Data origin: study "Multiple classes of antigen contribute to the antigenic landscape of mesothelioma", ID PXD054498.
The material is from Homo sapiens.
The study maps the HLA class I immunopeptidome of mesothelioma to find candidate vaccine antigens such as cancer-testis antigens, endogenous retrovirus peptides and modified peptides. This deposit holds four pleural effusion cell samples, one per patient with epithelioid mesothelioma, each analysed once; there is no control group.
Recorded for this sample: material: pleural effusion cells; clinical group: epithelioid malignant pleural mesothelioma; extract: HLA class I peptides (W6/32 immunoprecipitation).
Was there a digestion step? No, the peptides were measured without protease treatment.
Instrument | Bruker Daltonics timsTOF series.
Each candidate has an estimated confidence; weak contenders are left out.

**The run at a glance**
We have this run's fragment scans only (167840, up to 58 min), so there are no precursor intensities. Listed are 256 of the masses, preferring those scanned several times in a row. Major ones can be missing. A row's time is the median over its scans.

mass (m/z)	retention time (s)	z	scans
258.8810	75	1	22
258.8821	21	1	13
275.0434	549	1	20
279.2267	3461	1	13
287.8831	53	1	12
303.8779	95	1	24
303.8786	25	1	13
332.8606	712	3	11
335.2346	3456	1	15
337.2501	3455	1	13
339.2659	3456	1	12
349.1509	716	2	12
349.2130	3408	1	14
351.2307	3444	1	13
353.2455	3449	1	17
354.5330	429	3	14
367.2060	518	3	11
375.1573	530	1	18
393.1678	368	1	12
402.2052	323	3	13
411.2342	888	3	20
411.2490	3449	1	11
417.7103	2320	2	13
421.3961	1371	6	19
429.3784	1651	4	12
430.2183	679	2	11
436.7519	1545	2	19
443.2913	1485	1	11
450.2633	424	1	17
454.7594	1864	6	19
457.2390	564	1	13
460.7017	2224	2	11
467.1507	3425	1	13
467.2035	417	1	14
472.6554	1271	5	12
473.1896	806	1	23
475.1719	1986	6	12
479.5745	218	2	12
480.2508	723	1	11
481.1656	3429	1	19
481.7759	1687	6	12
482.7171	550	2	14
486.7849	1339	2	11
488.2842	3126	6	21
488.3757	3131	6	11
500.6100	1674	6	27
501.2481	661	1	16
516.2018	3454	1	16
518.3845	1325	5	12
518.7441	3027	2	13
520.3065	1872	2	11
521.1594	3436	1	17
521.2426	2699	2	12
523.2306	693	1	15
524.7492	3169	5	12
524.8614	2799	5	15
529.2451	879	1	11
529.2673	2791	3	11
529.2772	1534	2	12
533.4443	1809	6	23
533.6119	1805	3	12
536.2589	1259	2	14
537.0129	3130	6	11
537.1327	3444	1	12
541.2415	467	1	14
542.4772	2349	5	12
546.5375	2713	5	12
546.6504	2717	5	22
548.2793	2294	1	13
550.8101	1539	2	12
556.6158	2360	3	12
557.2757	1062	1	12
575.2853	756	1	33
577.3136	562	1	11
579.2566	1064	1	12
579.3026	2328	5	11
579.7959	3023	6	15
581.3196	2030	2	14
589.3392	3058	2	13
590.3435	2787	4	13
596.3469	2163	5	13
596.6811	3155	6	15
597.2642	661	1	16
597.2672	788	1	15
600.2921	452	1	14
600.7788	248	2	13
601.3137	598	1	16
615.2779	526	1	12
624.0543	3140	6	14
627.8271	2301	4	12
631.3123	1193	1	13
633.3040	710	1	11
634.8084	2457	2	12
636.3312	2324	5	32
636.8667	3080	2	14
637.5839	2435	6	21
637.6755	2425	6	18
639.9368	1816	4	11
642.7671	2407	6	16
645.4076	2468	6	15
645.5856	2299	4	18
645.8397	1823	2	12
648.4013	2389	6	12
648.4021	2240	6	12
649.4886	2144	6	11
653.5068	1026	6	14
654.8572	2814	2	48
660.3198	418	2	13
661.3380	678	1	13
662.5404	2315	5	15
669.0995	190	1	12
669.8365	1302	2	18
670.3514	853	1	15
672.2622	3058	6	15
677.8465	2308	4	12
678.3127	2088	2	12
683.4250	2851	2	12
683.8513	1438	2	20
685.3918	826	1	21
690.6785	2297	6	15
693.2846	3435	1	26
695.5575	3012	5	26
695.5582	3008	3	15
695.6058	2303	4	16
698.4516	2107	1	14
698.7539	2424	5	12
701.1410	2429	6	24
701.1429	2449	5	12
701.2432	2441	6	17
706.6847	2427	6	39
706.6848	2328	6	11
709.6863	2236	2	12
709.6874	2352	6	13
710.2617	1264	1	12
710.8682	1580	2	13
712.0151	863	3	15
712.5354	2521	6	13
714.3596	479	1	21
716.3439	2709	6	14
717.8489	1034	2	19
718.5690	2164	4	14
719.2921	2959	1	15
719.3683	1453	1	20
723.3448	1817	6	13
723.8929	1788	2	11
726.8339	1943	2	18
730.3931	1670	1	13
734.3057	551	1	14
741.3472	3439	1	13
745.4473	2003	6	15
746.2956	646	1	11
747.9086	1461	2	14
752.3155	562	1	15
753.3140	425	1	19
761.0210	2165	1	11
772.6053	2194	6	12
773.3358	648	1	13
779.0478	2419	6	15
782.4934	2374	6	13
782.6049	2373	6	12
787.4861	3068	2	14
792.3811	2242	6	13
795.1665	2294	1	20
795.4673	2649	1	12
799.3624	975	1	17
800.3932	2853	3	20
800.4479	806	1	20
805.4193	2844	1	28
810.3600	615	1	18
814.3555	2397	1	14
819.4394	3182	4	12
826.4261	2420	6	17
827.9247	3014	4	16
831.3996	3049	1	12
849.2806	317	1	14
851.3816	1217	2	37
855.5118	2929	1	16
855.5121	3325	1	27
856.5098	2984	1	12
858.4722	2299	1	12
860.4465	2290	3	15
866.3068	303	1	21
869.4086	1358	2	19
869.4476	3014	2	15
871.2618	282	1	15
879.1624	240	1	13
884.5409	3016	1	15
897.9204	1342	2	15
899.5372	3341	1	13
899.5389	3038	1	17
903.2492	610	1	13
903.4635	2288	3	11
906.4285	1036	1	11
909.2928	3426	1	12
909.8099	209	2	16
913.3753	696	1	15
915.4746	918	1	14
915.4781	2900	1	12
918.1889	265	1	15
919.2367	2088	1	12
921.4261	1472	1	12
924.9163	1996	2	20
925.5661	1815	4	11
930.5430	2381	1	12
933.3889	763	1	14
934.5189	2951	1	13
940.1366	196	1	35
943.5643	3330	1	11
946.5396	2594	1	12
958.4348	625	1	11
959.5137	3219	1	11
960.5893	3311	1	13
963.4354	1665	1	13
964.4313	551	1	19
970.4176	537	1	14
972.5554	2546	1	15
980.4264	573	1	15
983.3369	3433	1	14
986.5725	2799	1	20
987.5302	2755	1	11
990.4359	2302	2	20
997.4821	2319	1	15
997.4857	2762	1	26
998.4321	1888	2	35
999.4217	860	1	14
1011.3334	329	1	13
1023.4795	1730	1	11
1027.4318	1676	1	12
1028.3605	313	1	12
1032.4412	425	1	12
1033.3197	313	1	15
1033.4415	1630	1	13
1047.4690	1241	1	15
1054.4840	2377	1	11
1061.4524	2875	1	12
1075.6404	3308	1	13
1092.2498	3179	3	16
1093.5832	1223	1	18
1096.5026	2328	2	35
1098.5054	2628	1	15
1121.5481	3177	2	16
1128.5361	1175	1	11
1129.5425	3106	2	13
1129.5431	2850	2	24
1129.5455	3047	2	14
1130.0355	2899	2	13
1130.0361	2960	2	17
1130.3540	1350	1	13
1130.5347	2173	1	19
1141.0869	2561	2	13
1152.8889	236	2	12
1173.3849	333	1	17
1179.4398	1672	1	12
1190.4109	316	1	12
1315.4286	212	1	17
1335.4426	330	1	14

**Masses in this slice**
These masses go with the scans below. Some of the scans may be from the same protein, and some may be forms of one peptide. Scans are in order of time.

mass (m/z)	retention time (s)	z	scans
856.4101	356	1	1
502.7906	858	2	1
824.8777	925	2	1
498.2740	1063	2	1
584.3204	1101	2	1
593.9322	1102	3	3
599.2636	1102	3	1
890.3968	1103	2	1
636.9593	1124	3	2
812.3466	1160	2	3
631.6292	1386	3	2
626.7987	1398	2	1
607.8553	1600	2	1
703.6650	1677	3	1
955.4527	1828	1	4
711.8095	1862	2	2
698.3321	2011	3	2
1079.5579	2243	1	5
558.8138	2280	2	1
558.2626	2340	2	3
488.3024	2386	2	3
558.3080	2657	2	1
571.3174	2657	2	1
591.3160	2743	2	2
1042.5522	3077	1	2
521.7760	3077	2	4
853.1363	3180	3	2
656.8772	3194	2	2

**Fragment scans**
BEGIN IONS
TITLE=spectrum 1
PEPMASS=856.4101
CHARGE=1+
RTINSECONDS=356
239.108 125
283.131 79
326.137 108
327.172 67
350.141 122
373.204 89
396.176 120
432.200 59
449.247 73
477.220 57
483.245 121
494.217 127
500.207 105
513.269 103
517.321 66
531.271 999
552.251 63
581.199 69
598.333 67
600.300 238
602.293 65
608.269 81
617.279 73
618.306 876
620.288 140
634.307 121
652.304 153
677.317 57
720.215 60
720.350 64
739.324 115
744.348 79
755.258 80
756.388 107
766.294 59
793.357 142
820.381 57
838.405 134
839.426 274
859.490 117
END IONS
Peptide: THSPAGTSV
Confidence: 0.99
Lower-ranked matches: none in contention
Protein: Lysosomal acid lipase/cholesteryl ester hydrolase (LIPA, P38571)
Fragment ions: 531.271 (y6), 618.306 (y7), 239.108 (b2), 326.137 (b3), 494.217 (b5), 652.304 (b7), 739.324 (b8), 513.269 (y6-18), 600.300 (y7-18), 634.307 (b7-18), 838.405 (p-18)

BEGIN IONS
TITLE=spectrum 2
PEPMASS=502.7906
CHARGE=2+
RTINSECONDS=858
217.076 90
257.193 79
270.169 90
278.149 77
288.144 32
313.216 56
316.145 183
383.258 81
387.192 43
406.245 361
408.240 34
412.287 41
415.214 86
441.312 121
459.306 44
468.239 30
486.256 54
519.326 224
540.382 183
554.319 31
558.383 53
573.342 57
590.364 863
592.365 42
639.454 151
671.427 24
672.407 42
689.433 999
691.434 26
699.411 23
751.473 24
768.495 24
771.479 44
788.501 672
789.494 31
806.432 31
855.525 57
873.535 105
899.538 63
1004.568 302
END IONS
Peptide: SEVVAIKKM
Confidence: 0.99
Lower-ranked matches: none in contention
Protein: Serine/threonine-protein kinase TAO3 (TAOK3, Q9H2K8) (or a close relative)
Fragment ions: 278.149 (y2), 406.245 (y3), 519.326 (y4), 590.364 (y5), 689.433 (y6), 788.501 (y7), 217.076 (b2), 316.145 (b3), 415.214 (b4), 486.256 (b5), 855.525 (b8), 573.342 (y5-17), 672.407 (y6-17), 771.479 (y7-17), 899.538 (y8-18), 468.239 (b5-18), 1004.568 (p), 257.193 (KK internal), 313.216 (AIK internal), 383.258 (VVAI internal), 412.287 (VAIK internal), 441.312 (AIKK internal), 789.494 (y7+i)

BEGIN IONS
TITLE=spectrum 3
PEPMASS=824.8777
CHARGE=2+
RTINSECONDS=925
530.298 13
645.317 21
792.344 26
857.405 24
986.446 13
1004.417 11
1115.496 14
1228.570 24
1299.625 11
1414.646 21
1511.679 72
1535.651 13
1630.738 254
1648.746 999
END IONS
Peptide: HPDALEEPDDQNRI
Confidence: 0.99
Lower-ranked matches: none in contention
Protein: Low affinity immunoglobulin gamma Fc region receptor II-b (FCGR2B, P31994)
Fragment ions: 530.298 (y4), 645.317 (y5), 857.405 (y7), 986.446 (y8), 1115.496 (y9), 1228.570 (y10), 1299.625 (y11), 1414.646 (y12), 1511.679 (y13), 792.344 (b7), 1004.417 (b9), 1648.746 (p)

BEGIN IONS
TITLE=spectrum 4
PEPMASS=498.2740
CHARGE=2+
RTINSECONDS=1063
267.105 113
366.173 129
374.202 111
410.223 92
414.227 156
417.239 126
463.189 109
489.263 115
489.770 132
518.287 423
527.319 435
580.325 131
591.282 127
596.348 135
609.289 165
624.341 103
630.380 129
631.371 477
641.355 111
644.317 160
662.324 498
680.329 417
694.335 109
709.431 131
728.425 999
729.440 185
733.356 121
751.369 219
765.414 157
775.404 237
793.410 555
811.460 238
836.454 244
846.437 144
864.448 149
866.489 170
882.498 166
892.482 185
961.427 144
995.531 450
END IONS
Peptide: EHVDKAIAL
Confidence: 0.99
Lower-ranked matches: none in contention
Protein: Regulator of microtubule dynamics protein 3 (RMDN3, Q96TC7)
Fragment ions: 630.380 (y6), 729.440 (y7), 866.489 (y8), 267.105 (b2), 366.173 (b3), 609.289 (b5), 680.329 (b6), 793.410 (b7), 864.448 (b8), 463.189 (b4-18), 591.282 (b5-18), 662.324 (b6-18), 775.404 (b7-18), 846.437 (b8-18), 765.414 (a7), 836.454 (a8), 489.263 (p-18^2), 995.531 (p), 414.227 (VDKA internal), 489.770 (p-18^2+i)

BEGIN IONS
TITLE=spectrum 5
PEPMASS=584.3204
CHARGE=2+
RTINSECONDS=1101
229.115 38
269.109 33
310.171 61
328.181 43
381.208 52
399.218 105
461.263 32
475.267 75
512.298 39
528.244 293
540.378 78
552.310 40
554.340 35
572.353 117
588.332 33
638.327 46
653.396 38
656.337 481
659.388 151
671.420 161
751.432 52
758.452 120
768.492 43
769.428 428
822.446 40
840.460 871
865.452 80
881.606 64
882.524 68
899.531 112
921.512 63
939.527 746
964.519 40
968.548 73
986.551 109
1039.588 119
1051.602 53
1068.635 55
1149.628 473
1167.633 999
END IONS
Peptide: EVVAIKKMSY
Confidence: 0.99
Lower-ranked matches: none in contention
Protein: Serine/threonine-protein kinase TAO3 (TAOK3, Q9H2K8) (or a close relative)
Fragment ions: 269.109 (y2), 528.244 (y4), 656.337 (y5), 769.428 (y6), 840.460 (y7), 939.527 (y8), 229.115 (b2), 328.181 (b3), 399.218 (b4), 512.298 (b5), 768.492 (b7), 899.531 (b8), 986.551 (b9), 638.327 (y5-18), 822.446 (y7-18), 921.512 (y8-18), 461.263 (y8-18^2), 310.171 (b3-18), 381.208 (b4-18), 882.524 (b8-17), 968.548 (b9-18), 1167.633 (p), 475.267 (KKMS internal)

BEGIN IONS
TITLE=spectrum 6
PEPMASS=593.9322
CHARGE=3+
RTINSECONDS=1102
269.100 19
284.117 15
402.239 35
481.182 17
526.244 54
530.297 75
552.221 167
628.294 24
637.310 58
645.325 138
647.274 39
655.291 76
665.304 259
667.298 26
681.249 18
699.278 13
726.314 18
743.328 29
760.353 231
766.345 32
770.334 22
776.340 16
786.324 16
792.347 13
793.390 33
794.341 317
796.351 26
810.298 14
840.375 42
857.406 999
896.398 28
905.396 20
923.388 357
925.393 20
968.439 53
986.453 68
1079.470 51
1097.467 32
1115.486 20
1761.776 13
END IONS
Relative to scan 3, the neutral mass is about 131.03 Da heavier. The peaks in common include scan 3's y4, y5, y7, y8 and y9. Shifted by that mass: scan 3's b7 to 923.388 (b8 here).
Peptide: MHPDALEEPDDQNRI
Confidence: 0.99
Lower-ranked matches: none in contention
Protein: Low affinity immunoglobulin gamma Fc region receptor II-b (FCGR2B, P31994)
Fragment ions: 402.239 (y3), 530.297 (y4), 645.325 (y5), 760.353 (y6), 857.406 (y7), 986.453 (y8), 1115.486 (y9), 269.100 (b2), 481.182 (b4), 552.221 (b5), 665.304 (b6), 794.341 (b7), 923.388 (b8), 628.294 (y5-17), 743.328 (y6-17), 840.375 (y7-17), 968.439 (y8-18), 1097.467 (y9-18), 776.340 (b7-18), 681.249 (b12-17^2), 637.310 (a6), 766.345 (a7), 284.117 (PDA internal), 526.244 (PDALE internal), 655.291 (PDALEE internal), 726.314 (PDDQNR internal)

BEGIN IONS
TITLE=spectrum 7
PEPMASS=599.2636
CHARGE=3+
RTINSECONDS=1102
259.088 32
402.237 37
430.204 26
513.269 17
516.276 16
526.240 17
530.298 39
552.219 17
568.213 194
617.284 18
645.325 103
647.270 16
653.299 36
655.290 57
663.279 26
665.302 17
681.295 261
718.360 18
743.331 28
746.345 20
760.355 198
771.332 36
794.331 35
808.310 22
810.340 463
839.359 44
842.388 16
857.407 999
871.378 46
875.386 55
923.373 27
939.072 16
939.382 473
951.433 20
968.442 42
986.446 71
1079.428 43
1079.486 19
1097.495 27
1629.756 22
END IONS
Against scan 6, the neutral mass is about 15.99 Da heavier. Recurring here: scan 6's y3, y4, y5, y6, y7 and y8. Moved by the same mass: that scan's b5 to 568.213, b6 to 681.295, b7 to 810.340, b8 to 939.382.
Peptide: M[Oxidation]HPDALEEPDDQNRI
Confidence: 0.98
Lower-ranked matches: none in contention
Protein: Low affinity immunoglobulin gamma Fc region receptor II-b (FCGR2B, P31994)
Fragment ions: 402.237 (y3), 530.298 (y4), 645.325 (y5), 760.355 (y6), 857.407 (y7), 986.446 (y8), 568.213 (b5), 681.295 (b6), 810.340 (b7), 939.382 (b8), 513.269 (y4-17), 743.331 (y6-17), 968.442 (y8-18), 663.279 (b6-18), 746.345 (b7-64), 875.386 (b8-64), 653.299 (a6), 259.088 (EE internal), 526.240 (PDALE internal), 655.290 (PDALEE internal)

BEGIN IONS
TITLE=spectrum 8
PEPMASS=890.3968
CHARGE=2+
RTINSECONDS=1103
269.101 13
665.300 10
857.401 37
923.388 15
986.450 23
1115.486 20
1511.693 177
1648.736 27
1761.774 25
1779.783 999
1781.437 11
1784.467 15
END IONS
The same neutral mass as scan 6, in a different charge state and at about the same time. Recurring here: that scan's b2, b6, b8, y7, y8 and y9.
Peptide: MHPDALEEPDDQNRI
Confidence: 0.90
Lower-ranked matches: none in contention
Protein: Low affinity immunoglobulin gamma Fc region receptor II-b (FCGR2B, P31994)
Fragment ions: 857.401 (y7), 986.450 (y8), 1115.486 (y9), 1511.693 (y13), 269.101 (b2), 665.300 (b6), 923.388 (b8), 1779.783 (p)

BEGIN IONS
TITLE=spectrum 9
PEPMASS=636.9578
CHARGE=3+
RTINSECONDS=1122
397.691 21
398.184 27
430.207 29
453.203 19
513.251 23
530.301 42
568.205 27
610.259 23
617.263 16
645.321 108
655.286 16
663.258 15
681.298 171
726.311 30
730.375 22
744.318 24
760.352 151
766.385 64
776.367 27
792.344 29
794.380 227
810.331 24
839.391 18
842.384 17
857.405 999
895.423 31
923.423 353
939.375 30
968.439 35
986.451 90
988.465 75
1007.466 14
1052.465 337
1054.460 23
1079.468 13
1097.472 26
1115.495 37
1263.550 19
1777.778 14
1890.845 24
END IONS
Against scan 7, the neutral mass is about 113.08 Da heavier. Shared peaks include that scan's y4, y5, y6, y7 and y8. Shifted by that mass: that scan's b5 to 681.298 (b6 here), b6 to 794.380 (b7 here), b7 to 923.423 (b8 here), b8 to 1052.465 (b9 here).
Peptide: LM[Oxidation]HPDALEEPDDQNRI
Confidence: 0.98
Lower-ranked matches: none in contention
Protein: Low affinity immunoglobulin gamma Fc region receptor II-b (FCGR2B, P31994)
Fragment ions: 530.301 (y4), 645.321 (y5), 760.352 (y6), 857.405 (y7), 986.451 (y8), 1115.495 (y9), 398.184 (b3), 610.259 (b5), 681.298 (b6), 794.380 (b7), 397.691 (b7^2), 923.423 (b8), 1052.465 (b9), 1777.778 (b15), 839.391 (y7-18), 968.439 (y8-18), 1097.472 (y9-18), 730.375 (b7-64), 776.367 (b7-18), 453.203 (b8-18^2), 988.465 (b9-64), 766.385 (a7), 895.423 (a8), 655.286 (PDALEE internal), 726.311 (PDDQNR internal)

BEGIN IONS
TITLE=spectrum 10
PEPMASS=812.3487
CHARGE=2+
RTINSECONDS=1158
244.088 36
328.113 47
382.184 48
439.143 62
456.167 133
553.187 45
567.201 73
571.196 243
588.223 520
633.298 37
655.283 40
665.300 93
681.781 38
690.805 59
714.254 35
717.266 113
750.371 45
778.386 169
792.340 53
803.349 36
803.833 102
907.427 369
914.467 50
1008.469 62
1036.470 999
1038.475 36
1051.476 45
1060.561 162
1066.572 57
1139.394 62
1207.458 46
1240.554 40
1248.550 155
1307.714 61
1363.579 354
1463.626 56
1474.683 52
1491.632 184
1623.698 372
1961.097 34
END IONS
Peptide: LMHPDALEEPDDQN
Confidence: 0.99
Lower-ranked matches: none in contention
Protein: Low affinity immunoglobulin gamma Fc region receptor II-b (FCGR2B, P31994)
Fragment ions: 588.223 (y5), 717.266 (y6), 382.184 (b3), 665.300 (b6), 778.386 (b7), 907.427 (b8), 1036.470 (b9), 1248.550 (b11), 1363.579 (b12), 1491.632 (b13), 244.088 (y2-17), 571.196 (y5-17), 1008.469 (a9), 1463.626 (a13), 803.349 (p-18^2), 803.833 (p-17^2), 1623.698 (p), 328.113 (PDD internal), 456.167 (PDDQ internal), 655.283 (PDALEE internal)

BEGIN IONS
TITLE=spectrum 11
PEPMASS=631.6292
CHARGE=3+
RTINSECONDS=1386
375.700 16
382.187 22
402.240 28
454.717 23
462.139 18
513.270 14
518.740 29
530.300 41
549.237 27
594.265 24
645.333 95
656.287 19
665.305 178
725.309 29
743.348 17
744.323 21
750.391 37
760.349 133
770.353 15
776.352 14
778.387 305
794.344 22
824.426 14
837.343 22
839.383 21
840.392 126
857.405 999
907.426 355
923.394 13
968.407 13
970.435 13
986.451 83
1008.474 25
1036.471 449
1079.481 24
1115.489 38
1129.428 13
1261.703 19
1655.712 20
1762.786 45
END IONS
Relative to scan 9, the neutral mass is about 15.99 Da lighter. Shared peaks include scan 9's y4, y5, y6, y7, y8 and y9. Shifted by that mass: that scan's b5 to 594.265, b6 to 665.305, b7 to 778.387, b8 to 907.426, b9 to 1036.471.
Peptide: LMHPDALEEPDDQNRI
Confidence: 0.99
Lower-ranked matches: none in contention
Protein: Low affinity immunoglobulin gamma Fc region receptor II-b (FCGR2B, P31994)
Fragment ions: 402.240 (y3), 530.300 (y4), 645.333 (y5), 760.349 (y6), 857.405 (y7), 986.451 (y8), 1115.489 (y9), 382.187 (b3), 594.265 (b5), 665.305 (b6), 778.387 (b7), 907.426 (b8), 1036.471 (b9), 518.740 (b9^2), 513.270 (y4-17), 839.383 (y7-18), 840.392 (y7-17), 549.237 (y9-18^2), 1762.786 (y15-17), 794.344 (b14-18^2), 750.391 (a7), 1008.474 (a9)

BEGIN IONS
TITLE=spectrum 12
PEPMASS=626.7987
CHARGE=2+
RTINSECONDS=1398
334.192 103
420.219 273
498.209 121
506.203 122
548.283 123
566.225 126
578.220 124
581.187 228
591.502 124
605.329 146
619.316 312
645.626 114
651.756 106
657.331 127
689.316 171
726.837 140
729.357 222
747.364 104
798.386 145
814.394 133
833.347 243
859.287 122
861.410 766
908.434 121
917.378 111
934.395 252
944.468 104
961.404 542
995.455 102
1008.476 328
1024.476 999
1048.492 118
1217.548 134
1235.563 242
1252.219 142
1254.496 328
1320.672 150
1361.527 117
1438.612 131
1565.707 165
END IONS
Peptide: DLYNQAQSKW
Confidence: 0.99
Lower-ranked matches: none in contention
Protein: Growth arrest-specific protein 7 (GAS7, O60861)
Fragment ions: 420.219 (y3), 548.283 (y4), 619.316 (y5), 747.364 (y6), 861.410 (y7), 1024.476 (y8), 506.203 (b4), 833.347 (b7), 1048.492 (b9), 729.357 (y6-18)

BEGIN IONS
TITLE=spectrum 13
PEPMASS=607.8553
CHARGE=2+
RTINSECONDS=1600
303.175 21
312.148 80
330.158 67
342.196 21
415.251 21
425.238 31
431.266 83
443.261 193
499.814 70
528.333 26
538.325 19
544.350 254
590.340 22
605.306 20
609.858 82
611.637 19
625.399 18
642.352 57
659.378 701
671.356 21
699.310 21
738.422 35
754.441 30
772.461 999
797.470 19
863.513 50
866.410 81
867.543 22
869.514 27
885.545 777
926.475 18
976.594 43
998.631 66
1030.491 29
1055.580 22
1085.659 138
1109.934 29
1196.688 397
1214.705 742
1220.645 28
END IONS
Peptide: ESILLDIKQR
Confidence: 0.99
Lower-ranked matches: none in contention
Protein: Serine protease FAM111A (FAM111A, Q96PZ2)
Fragment ions: 303.175 (y2), 431.266 (y3), 544.350 (y4), 659.378 (y5), 772.461 (y6), 885.545 (y7), 998.631 (y8), 499.814 (y8^2), 1085.659 (y9), 330.158 (b3), 671.356 (b6), 642.352 (y5-17), 754.441 (y6-18), 867.543 (y7-18), 312.148 (b3-18), 425.238 (b4-18), 538.325 (b5-18), 1214.705 (p), 342.196 (LLD internal)

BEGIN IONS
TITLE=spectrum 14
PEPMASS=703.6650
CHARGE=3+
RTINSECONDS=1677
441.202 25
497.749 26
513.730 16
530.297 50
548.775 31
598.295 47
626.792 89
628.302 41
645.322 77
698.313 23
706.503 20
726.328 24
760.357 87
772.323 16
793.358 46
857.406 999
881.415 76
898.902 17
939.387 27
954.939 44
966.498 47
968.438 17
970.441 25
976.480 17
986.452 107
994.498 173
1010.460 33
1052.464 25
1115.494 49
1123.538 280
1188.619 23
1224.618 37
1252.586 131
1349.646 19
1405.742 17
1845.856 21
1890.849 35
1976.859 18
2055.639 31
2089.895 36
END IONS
Against scan 9, the neutral mass is about 200.12 Da heavier. Recurring here: that scan's y4, y5, y6, y7, y8 and y9. Moved by the same mass, divided by the ion's charge: scan 9's b3 to 598.295 (b5 here), b6 to 881.415 (b8 here), b7 to 994.498 (b9 here), b7^2 to 497.749 (b9^2 here), b8 to 1123.538 (b10 here).
Peptide: SLLM[Oxidation]HPDALEEPDDQNRI
Confidence: 0.98
Lower-ranked matches: none in contention
Protein: Low affinity immunoglobulin gamma Fc region receptor II-b (FCGR2B, P31994)
Fragment ions: 530.297 (y4), 645.322 (y5), 760.357 (y6), 857.406 (y7), 986.452 (y8), 1115.494 (y9), 954.939 (y16^2), 598.295 (b5), 881.415 (b8), 441.202 (b8^2), 994.498 (b9), 497.749 (b9^2), 1123.538 (b10), 1252.586 (b11), 626.792 (b11^2), 1349.646 (b12), 628.302 (y5-17), 968.438 (y8-18), 1890.849 (y16-18), 976.480 (b9-18), 966.498 (a9)

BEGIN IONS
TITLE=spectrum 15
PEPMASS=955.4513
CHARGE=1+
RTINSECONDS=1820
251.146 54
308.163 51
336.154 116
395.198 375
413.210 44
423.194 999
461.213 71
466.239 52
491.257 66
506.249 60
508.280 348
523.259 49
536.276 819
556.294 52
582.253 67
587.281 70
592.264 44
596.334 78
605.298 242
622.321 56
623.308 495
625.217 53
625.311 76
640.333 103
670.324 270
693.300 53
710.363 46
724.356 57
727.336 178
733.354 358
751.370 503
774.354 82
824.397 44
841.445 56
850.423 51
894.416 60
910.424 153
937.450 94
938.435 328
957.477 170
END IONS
Peptide: DLGHISQW
Confidence: 0.99
Lower-ranked matches: none in contention
Protein: Solute carrier family 25 member 43 (SLC25A43, Q8WUT9)
Fragment ions: 670.324 (y5), 423.194 (b4), 536.276 (b5), 623.308 (b6), 751.370 (b7), 605.298 (b6-18), 733.354 (b7-18), 395.198 (a4), 508.280 (a5), 937.450 (p-18), 938.435 (p-17), 251.146 (HI internal), 308.163 (LGH internal), 466.239 (HISQ internal)

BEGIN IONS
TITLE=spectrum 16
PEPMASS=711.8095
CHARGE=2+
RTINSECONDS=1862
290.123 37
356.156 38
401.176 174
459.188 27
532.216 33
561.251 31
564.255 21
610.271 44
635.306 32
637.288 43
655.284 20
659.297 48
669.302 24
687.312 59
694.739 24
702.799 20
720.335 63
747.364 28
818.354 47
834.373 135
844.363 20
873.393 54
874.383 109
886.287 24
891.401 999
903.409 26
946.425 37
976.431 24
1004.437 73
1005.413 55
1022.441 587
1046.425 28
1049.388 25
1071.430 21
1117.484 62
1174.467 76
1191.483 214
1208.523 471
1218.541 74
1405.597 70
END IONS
Peptide: DVWMGNSRGNTW
Confidence: 0.99
Lower-ranked matches: none in contention
Protein: Lysosomal acid lipase/cholesteryl ester hydrolase (LIPA, P38571) (or a close relative)
Fragment ions: 720.335 (y6), 834.373 (y7), 891.401 (y8), 1022.441 (y9), 1208.523 (y10), 401.176 (b3), 532.216 (b4), 946.425 (b8), 1117.484 (b10), 1218.541 (b11), 459.188 (y4-18), 873.393 (y8-18), 874.383 (y8-17), 1004.437 (y9-18), 1005.413 (y9-17), 1191.483 (y10-17), 702.799 (p-18^2)

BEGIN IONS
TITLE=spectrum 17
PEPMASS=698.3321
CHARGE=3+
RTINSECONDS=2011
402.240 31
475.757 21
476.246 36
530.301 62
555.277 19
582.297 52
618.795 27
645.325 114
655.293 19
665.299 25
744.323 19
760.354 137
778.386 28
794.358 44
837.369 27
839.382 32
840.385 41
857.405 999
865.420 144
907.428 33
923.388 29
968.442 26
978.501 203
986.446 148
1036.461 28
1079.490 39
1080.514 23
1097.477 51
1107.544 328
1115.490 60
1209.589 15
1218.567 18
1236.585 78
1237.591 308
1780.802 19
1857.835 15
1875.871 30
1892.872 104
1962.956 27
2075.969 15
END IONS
Compared with scan 14, the neutral mass is about 16.00 Da lighter. Shared peaks include scan 14's y4, y5, y6, y7, y8 and y9. Moved by the same mass: that scan's b5 to 582.297, b8 to 865.420, b9 to 978.501, b10 to 1107.544, b11 to 1236.585.
Peptide: SLLMHPDALEEPDDQNRI
Confidence: 0.99
Lower-ranked matches: none in contention
Protein: Low affinity immunoglobulin gamma Fc region receptor II-b (FCGR2B, P31994)
Fragment ions: 402.240 (y3), 530.301 (y4), 645.325 (y5), 760.354 (y6), 857.405 (y7), 986.446 (y8), 1115.490 (y9), 1892.872 (y16), 582.297 (b5), 865.420 (b8), 978.501 (b9), 1107.544 (b10), 1236.585 (b11), 618.795 (b11^2), 840.385 (y7-17), 968.442 (y8-18), 1097.477 (y9-18), 1218.567 (b11-18), 837.369 (b15-18^2), 655.293 (PDALEE internal)

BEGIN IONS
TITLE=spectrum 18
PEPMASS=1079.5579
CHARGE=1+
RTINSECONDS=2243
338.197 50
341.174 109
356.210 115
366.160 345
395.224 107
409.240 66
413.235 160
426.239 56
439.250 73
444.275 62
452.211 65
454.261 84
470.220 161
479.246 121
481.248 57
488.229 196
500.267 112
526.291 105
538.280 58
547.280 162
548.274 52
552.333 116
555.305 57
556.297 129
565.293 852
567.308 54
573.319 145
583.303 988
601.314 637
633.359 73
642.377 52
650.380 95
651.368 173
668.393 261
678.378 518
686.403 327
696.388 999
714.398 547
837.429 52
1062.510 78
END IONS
Peptide: ELIGSTIPSY
Confidence: 0.99
Lower-ranked matches: none in contention
Protein: Claspin (CLSPN, Q9HAW4)
Fragment ions: 366.160 (y3), 479.246 (y4), 837.429 (y8), 413.235 (b4), 500.267 (b5), 601.314 (b6), 714.398 (b7), 583.303 (b6-18), 696.388 (b7-18), 573.319 (a6), 686.403 (a7)

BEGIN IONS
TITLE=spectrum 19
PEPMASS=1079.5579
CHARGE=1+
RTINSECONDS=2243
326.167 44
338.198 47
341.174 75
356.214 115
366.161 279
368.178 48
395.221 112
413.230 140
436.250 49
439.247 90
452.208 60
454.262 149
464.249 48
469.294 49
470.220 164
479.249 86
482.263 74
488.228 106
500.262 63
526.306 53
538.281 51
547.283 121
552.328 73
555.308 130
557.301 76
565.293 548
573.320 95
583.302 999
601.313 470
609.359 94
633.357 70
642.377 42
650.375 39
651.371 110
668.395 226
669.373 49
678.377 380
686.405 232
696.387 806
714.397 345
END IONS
The same precursor as scan 18 and at about the same time. Recurring here: scan 18's b4, b5, b6, b7, y3 and y4.
Peptide: ELIGSTIPSY
Confidence: 0.99
Lower-ranked matches: none in contention
Protein: Claspin (CLSPN, Q9HAW4)
Fragment ions: 366.161 (y3), 479.249 (y4), 356.214 (b3), 413.230 (b4), 500.262 (b5), 601.313 (b6), 714.397 (b7), 482.263 (b5-18), 583.302 (b6-18), 696.387 (b7-18), 573.320 (a6), 686.405 (a7)

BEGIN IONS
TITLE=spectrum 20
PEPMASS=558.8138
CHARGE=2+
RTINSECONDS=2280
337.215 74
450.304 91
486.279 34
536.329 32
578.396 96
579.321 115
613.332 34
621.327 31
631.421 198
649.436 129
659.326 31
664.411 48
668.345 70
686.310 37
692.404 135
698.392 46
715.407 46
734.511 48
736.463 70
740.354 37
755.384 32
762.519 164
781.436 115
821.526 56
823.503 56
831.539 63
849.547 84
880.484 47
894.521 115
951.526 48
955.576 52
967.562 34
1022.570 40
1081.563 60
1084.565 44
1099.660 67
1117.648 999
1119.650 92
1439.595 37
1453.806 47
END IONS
Peptide: HVITGALKMF
Confidence: 0.90
Lower-ranked matches: none in contention
Protein: Rho GTPase-activating protein 12 (ARHGAP12, Q8IWW6)
Fragment ions: 880.484 (y8), 579.321 (b6), 692.404 (b7), 951.526 (b9), 664.411 (a7)

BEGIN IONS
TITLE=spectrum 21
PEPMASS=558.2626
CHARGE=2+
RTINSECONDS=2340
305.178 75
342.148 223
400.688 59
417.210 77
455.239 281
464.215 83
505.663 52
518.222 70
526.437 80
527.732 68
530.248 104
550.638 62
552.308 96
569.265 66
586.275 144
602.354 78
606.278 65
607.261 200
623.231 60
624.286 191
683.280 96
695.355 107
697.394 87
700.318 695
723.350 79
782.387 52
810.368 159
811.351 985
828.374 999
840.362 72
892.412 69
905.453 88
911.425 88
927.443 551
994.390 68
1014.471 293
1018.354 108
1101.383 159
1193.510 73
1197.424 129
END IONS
Peptide: TSVQNMLHW
Confidence: 0.99
Lower-ranked matches: none in contention
Protein: Lysosomal acid lipase/cholesteryl ester hydrolase (LIPA, P38571) (or a close relative)
Fragment ions: 342.148 (y2), 455.239 (y3), 586.275 (y4), 700.318 (y5), 828.374 (y6), 927.443 (y7), 464.215 (y7^2), 1014.471 (y8), 530.248 (b5), 911.425 (b8), 683.280 (y5-17), 811.351 (y6-17)

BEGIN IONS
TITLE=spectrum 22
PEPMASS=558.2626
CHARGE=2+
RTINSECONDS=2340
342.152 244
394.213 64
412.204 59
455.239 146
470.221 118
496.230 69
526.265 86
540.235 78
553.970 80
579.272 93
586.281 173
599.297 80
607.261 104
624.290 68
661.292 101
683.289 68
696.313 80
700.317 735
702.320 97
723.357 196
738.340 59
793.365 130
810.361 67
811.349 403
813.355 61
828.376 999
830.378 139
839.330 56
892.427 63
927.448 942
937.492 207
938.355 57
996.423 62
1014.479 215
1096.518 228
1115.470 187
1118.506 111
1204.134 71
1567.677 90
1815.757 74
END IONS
Same precursor as scan 21 and at about the same time. Shared peaks include that scan's y2, y3, y4, y5, y6, y7 and y8.
Peptide: TSVQNMLHW
Confidence: 0.99
Lower-ranked matches: none in contention
Protein: Lysosomal acid lipase/cholesteryl ester hydrolase (LIPA, P38571) (or a close relative)
Fragment ions: 342.152 (y2), 455.239 (y3), 586.281 (y4), 700.317 (y5), 828.376 (y6), 927.448 (y7), 1014.479 (y8), 661.292 (b6), 683.289 (y5-17), 811.349 (y6-17), 496.230 (NMLH internal)

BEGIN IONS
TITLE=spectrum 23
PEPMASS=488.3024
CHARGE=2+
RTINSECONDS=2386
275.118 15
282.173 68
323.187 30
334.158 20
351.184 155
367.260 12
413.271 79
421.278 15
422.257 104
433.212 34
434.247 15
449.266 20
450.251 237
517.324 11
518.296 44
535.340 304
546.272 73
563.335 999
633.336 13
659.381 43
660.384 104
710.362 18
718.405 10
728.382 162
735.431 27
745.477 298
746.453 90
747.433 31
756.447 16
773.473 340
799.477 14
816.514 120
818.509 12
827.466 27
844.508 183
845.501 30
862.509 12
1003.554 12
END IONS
Peptide: RGHVLPLAL
Confidence: 0.95
Lower-ranked matches: none in contention
Protein: Pumilio homolog 2 (PUM2, Q8TB72)
Fragment ions: 413.271 (y4), 351.184 (b3), 450.251 (b4), 563.335 (b5), 282.173 (b5^2), 660.384 (b6), 773.473 (b7), 844.508 (b8), 334.158 (b3-17), 756.447 (b7-17), 827.466 (b8-17), 323.187 (a3), 422.257 (a4), 535.340 (a5), 745.477 (a7), 816.514 (a8), 845.501 (b8+i)

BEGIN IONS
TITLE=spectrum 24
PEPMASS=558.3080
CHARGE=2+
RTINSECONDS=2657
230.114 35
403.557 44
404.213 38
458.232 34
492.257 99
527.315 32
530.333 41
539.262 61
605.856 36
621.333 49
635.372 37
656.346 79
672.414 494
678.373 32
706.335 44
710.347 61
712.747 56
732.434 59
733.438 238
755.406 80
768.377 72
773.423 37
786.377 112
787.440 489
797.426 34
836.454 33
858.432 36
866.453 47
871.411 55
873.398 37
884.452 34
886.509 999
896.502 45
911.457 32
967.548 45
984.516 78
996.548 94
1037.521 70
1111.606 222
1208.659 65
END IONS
Peptide: TQVDWRVVL
Confidence: 0.90
Lower-ranked matches: none in contention
Protein: Pleckstrin homology domain-containing family M member 3 (PLEKHM3, Q6ZWE6)
Fragment ions: 672.414 (y5), 787.440 (y6), 886.509 (y7), 230.114 (b2), 786.377 (b6), 984.516 (b8), 996.548 (y8-18), 768.377 (b6-18)

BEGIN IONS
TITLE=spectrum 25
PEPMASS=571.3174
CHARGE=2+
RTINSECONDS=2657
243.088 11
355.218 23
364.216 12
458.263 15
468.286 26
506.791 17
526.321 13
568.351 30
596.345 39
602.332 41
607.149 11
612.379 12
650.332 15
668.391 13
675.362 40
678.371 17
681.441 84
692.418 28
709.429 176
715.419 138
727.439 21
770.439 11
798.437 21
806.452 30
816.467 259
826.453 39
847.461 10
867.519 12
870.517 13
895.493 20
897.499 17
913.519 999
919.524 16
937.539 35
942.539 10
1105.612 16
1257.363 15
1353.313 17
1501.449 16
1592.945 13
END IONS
Peptide: EVPTLRQLW
Confidence: 0.99
Lower-ranked matches: none in contention
Protein: PI-PLC X domain-containing protein 1 (PLCXD1, Q9NUJ7)
Fragment ions: 602.332 (y4), 715.419 (y5), 816.467 (y6), 913.519 (y7), 506.791 (y8^2), 937.539 (b8), 806.452 (b7-18), 919.524 (b8-18), 468.286 (PTLR internal), 596.345 (PTLRQ internal), 709.429 (PTLRQL internal)

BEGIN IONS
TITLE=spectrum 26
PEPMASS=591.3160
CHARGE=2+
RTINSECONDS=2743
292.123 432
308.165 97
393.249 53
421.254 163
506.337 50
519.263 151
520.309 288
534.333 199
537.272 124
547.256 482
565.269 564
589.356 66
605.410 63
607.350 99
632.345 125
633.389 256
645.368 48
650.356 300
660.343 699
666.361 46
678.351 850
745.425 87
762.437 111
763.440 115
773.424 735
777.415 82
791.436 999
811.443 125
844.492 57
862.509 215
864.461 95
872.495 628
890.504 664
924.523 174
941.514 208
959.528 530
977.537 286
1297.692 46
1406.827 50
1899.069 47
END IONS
Peptide: EQIGHILVSW
Confidence: 0.99
Lower-ranked matches: none in contention
Protein: Neuroepithelial cell-transforming gene 1 protein (NET1, Q7Z628)
Fragment ions: 292.123 (y2), 811.443 (y7), 924.523 (y8), 565.269 (b5), 678.351 (b6), 791.436 (b7), 890.504 (b8), 977.537 (b9), 547.256 (b5-18), 660.343 (b6-18), 773.424 (b7-18), 872.495 (b8-18), 959.528 (b9-18), 537.272 (a5), 650.356 (a6), 763.440 (a7), 862.509 (a8), 308.165 (IGH internal), 421.254 (IGHI internal)

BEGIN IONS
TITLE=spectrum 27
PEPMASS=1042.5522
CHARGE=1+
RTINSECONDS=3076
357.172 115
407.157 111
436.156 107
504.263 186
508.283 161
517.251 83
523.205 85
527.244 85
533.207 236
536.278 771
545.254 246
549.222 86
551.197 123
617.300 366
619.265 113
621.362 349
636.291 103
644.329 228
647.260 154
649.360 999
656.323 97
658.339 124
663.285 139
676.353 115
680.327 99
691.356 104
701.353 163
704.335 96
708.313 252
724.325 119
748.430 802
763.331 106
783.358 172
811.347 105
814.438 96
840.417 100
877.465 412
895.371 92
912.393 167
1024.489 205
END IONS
Peptide: DLIGHIVEF
Confidence: 0.99
Lower-ranked matches: none in contention
Protein: Pumilio homolog 2 (PUM2, Q8TB72)
Fragment ions: 644.329 (y5), 701.353 (y6), 814.438 (y7), 536.278 (b5), 649.360 (b6), 748.430 (b7), 877.465 (b8), 508.283 (a5), 621.362 (a6)

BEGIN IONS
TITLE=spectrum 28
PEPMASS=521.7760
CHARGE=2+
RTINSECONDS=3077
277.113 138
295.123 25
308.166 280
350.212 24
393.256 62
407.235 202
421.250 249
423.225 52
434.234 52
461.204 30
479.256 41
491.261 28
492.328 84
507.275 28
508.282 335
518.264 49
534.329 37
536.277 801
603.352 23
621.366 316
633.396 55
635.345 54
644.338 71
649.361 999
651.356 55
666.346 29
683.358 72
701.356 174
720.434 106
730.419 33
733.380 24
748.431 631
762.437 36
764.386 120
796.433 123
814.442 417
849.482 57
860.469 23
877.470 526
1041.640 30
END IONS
Same neutral mass as scan 27, at another charge and at about the same time. The peaks in common include that scan's b5, b6, b7, b8, y5, y6 and y7.
Peptide: DLIGHIVEF
Confidence: 0.99
Lower-ranked matches: none in contention
Protein: Pumilio homolog 2 (PUM2, Q8TB72)
Fragment ions: 295.123 (y2), 507.275 (y4), 644.338 (y5), 701.356 (y6), 814.442 (y7), 536.277 (b5), 649.361 (b6), 748.431 (b7), 877.470 (b8), 277.113 (y2-18), 683.358 (y6-18), 796.433 (y7-18), 518.264 (b5-18), 730.419 (b7-18), 508.282 (a5), 621.366 (a6), 720.434 (a7), 849.482 (a8), 308.166 (IGH internal), 350.212 (HIV internal), 407.235 (GHIV internal), 421.250 (LIGH internal), 479.256 (HIVE internal)

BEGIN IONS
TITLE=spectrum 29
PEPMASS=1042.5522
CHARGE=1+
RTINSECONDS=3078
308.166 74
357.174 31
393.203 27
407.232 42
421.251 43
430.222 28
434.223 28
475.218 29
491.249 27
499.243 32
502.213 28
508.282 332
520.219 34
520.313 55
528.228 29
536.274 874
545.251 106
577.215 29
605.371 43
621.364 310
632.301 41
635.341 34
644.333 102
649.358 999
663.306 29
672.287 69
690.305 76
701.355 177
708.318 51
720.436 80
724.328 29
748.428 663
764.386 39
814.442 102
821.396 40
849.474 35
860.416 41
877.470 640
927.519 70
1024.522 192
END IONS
The same precursor as scan 27 and at about the same time. Shared peaks include scan 27's b5, b6, b7, b8, y5, y6 and y7.
Peptide: DLIGHIVEF
Confidence: 0.99
Lower-ranked matches: none in contention
Protein: Pumilio homolog 2 (PUM2, Q8TB72)
Fragment ions: 644.333 (y5), 701.355 (y6), 814.442 (y7), 927.519 (y8), 536.274 (b5), 649.358 (b6), 748.428 (b7), 877.470 (b8), 508.282 (a5), 621.364 (a6), 720.436 (a7), 849.474 (a8), 308.166 (IGH internal), 407.232 (GHIV internal), 421.251 (LIGH internal)
Apparently also in the isolation window: STIQDYLGF, charge 1, m/z 1043.50; its peaks: 430.222 (b4), 499.243 (y4), 545.251 (b5), 708.318 (b6), 821.396 (b7)

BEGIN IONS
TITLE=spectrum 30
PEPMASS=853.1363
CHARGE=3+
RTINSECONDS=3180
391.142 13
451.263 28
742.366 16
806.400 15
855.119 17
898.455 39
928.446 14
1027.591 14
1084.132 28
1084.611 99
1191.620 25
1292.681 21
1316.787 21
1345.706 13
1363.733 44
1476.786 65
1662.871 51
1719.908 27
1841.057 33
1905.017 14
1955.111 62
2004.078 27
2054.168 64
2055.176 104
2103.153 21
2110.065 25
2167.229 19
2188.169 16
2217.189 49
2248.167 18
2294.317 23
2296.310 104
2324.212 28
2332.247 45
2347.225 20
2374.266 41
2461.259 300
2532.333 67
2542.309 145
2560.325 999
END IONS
Peptide: TPAAPPKAVLKLEPQWINVLQED
Confidence: 0.90
Lower-ranked matches: none in contention
Protein: Low affinity immunoglobulin gamma Fc region receptor II-b (FCGR2B, P31994) (or a close relative)
Fragment ions: 391.142 (y3), 806.400 (y13^2), 2217.189 (y19), 1316.787 (b13), 1841.057 (b17), 1955.111 (b18), 2054.168 (b19), 1027.591 (b19^2), 2167.229 (b20), 1084.132 (b20^2), 2103.153 (y18-17), 2055.176 (b19+i)

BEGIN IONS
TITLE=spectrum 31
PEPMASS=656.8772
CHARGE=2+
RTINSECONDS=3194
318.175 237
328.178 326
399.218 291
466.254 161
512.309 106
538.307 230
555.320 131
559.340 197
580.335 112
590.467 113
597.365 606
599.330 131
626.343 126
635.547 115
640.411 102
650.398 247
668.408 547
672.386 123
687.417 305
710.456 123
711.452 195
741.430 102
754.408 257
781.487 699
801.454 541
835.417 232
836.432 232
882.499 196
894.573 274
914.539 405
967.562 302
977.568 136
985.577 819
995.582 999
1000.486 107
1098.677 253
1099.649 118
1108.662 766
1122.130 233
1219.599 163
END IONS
Peptide: DVIALNQKLLW
Confidence: 0.99
Lower-ranked matches: none in contention
Protein: PI-PLC X domain-containing protein 1 (PLCXD1, Q9NUJ7)
Fragment ions: 318.175 (y2), 559.340 (y4), 687.417 (y5), 801.454 (y6), 914.539 (y7), 985.577 (y8), 1098.677 (y9), 328.178 (b3), 399.218 (b4), 512.309 (b5), 626.343 (b6), 754.408 (b7), 882.499 (b8), 995.582 (b9), 1108.662 (b10), 977.568 (b9-18)

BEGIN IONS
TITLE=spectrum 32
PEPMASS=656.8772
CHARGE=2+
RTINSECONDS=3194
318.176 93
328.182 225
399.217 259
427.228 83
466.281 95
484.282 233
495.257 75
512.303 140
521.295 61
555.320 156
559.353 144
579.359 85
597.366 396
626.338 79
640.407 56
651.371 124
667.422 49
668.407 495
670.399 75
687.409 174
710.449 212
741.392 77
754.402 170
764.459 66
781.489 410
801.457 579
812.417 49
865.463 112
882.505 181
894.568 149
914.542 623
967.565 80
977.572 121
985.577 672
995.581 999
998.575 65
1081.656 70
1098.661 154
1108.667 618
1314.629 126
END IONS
Same precursor as scan 31 and at about the same time. The peaks in common include scan 31's b10, y2, y4, y5, y6, y7, y8 and y9.
Peptide: DVIALNQKLLW
Confidence: 0.99
Lower-ranked matches: none in contention
Protein: PI-PLC X domain-containing protein 1 (PLCXD1, Q9NUJ7)
Fragment ions: 318.176 (y2), 559.353 (y4), 687.409 (y5), 801.457 (y6), 914.542 (y7), 985.577 (y8), 1098.661 (y9), 328.182 (b3), 399.217 (b4), 512.303 (b5), 626.338 (b6), 754.402 (b7), 882.505 (b8), 995.581 (b9), 1108.667 (b10), 670.399 (y5-17), 1081.656 (y9-17), 865.463 (b8-17), 977.572 (b9-18), 427.228 (ALNQ internal), 484.282 (LNQK internal)

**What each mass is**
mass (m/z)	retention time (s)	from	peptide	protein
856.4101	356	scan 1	THSPAGTSV	LIPA
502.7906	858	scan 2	SEVVAIKKM	TAOK3 (or a close relative)
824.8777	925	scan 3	HPDALEEPDDQNRI	FCGR2B
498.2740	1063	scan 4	EHVDKAIAL	RMDN3
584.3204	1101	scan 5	EVVAIKKMSY	TAOK3 (or a close relative)
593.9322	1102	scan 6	MHPDALEEPDDQNRI	FCGR2B
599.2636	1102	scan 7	M[Oxidation]HPDALEEPDDQNRI	FCGR2B
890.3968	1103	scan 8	MHPDALEEPDDQNRI	FCGR2B
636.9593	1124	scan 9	LM[Oxidation]HPDALEEPDDQNRI	FCGR2B
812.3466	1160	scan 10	LMHPDALEEPDDQN	FCGR2B
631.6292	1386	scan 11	LMHPDALEEPDDQNRI	FCGR2B
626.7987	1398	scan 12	DLYNQAQSKW	GAS7
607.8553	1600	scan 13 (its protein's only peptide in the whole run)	ESILLDIKQR	FAM111A (rests on one peptide)
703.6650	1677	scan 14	SLLM[Oxidation]HPDALEEPDDQNRI	FCGR2B
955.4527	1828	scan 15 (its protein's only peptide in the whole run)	DLGHISQW	SLC25A43 (rests on one peptide)
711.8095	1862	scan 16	DVWMGNSRGNTW	LIPA (or a close relative)
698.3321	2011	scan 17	SLLMHPDALEEPDDQNRI	FCGR2B
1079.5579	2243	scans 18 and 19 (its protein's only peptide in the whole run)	ELIGSTIPSY	CLSPN (rests on one peptide)
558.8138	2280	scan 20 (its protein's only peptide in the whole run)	HVITGALKMF	ARHGAP12 (rests on one peptide)
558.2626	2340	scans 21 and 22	TSVQNMLHW	LIPA (or a close relative)
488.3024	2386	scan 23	RGHVLPLAL	PUM2
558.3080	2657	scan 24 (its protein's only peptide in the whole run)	TQVDWRVVL	PLEKHM3 (rests on one peptide)
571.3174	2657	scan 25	EVPTLRQLW	PLCXD1
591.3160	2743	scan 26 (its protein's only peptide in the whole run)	EQIGHILVSW	NET1 (rests on one peptide)
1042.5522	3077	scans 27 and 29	DLIGHIVEF	PUM2
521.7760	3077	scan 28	DLIGHIVEF	PUM2
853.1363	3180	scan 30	TPAAPPKAVLKLEPQWINVLQED	FCGR2B (or a close relative)
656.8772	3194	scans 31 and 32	DVIALNQKLLW	PLCXD1

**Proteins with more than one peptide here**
- Scans 1, 16, 21 and 22: 3 peptides of Lysosomal acid lipase/cholesteryl ester hydrolase (LIPA, P38571). These scans cover residues 114-125 and 282-296 of its 399 residues. 2 of the peptides could also come from a close relative.
- Scans 2 and 5: 2 peptides of Serine/threonine-protein kinase TAO3 (TAOK3, Q9H2K8). These scans cover residues 47-57 of its 898 residues. Each could also come from a close relative.
- Scans 3, 6, 7, 8, 9, 10, 11, 14, 17 and 30: 6 peptides of Low affinity immunoglobulin gamma Fc region receptor II-b (FCGR2B, P31994). These scans cover residues 43-65 and 293-310 of its 310 residues. 1 of the peptides could also come from a close relative.
- Scans 23, 27, 28 and 29: 2 peptides of Pumilio homolog 2 (PUM2, Q8TB72). These scans cover residues 726-734 and 800-808 of its 1066 residues.
- Scans 25, 31 and 32: 2 peptides of PI-PLC X domain-containing protein 1 (PLCXD1, Q9NUJ7). These scans cover residues 184-192 and 312-322 of its 323 residues.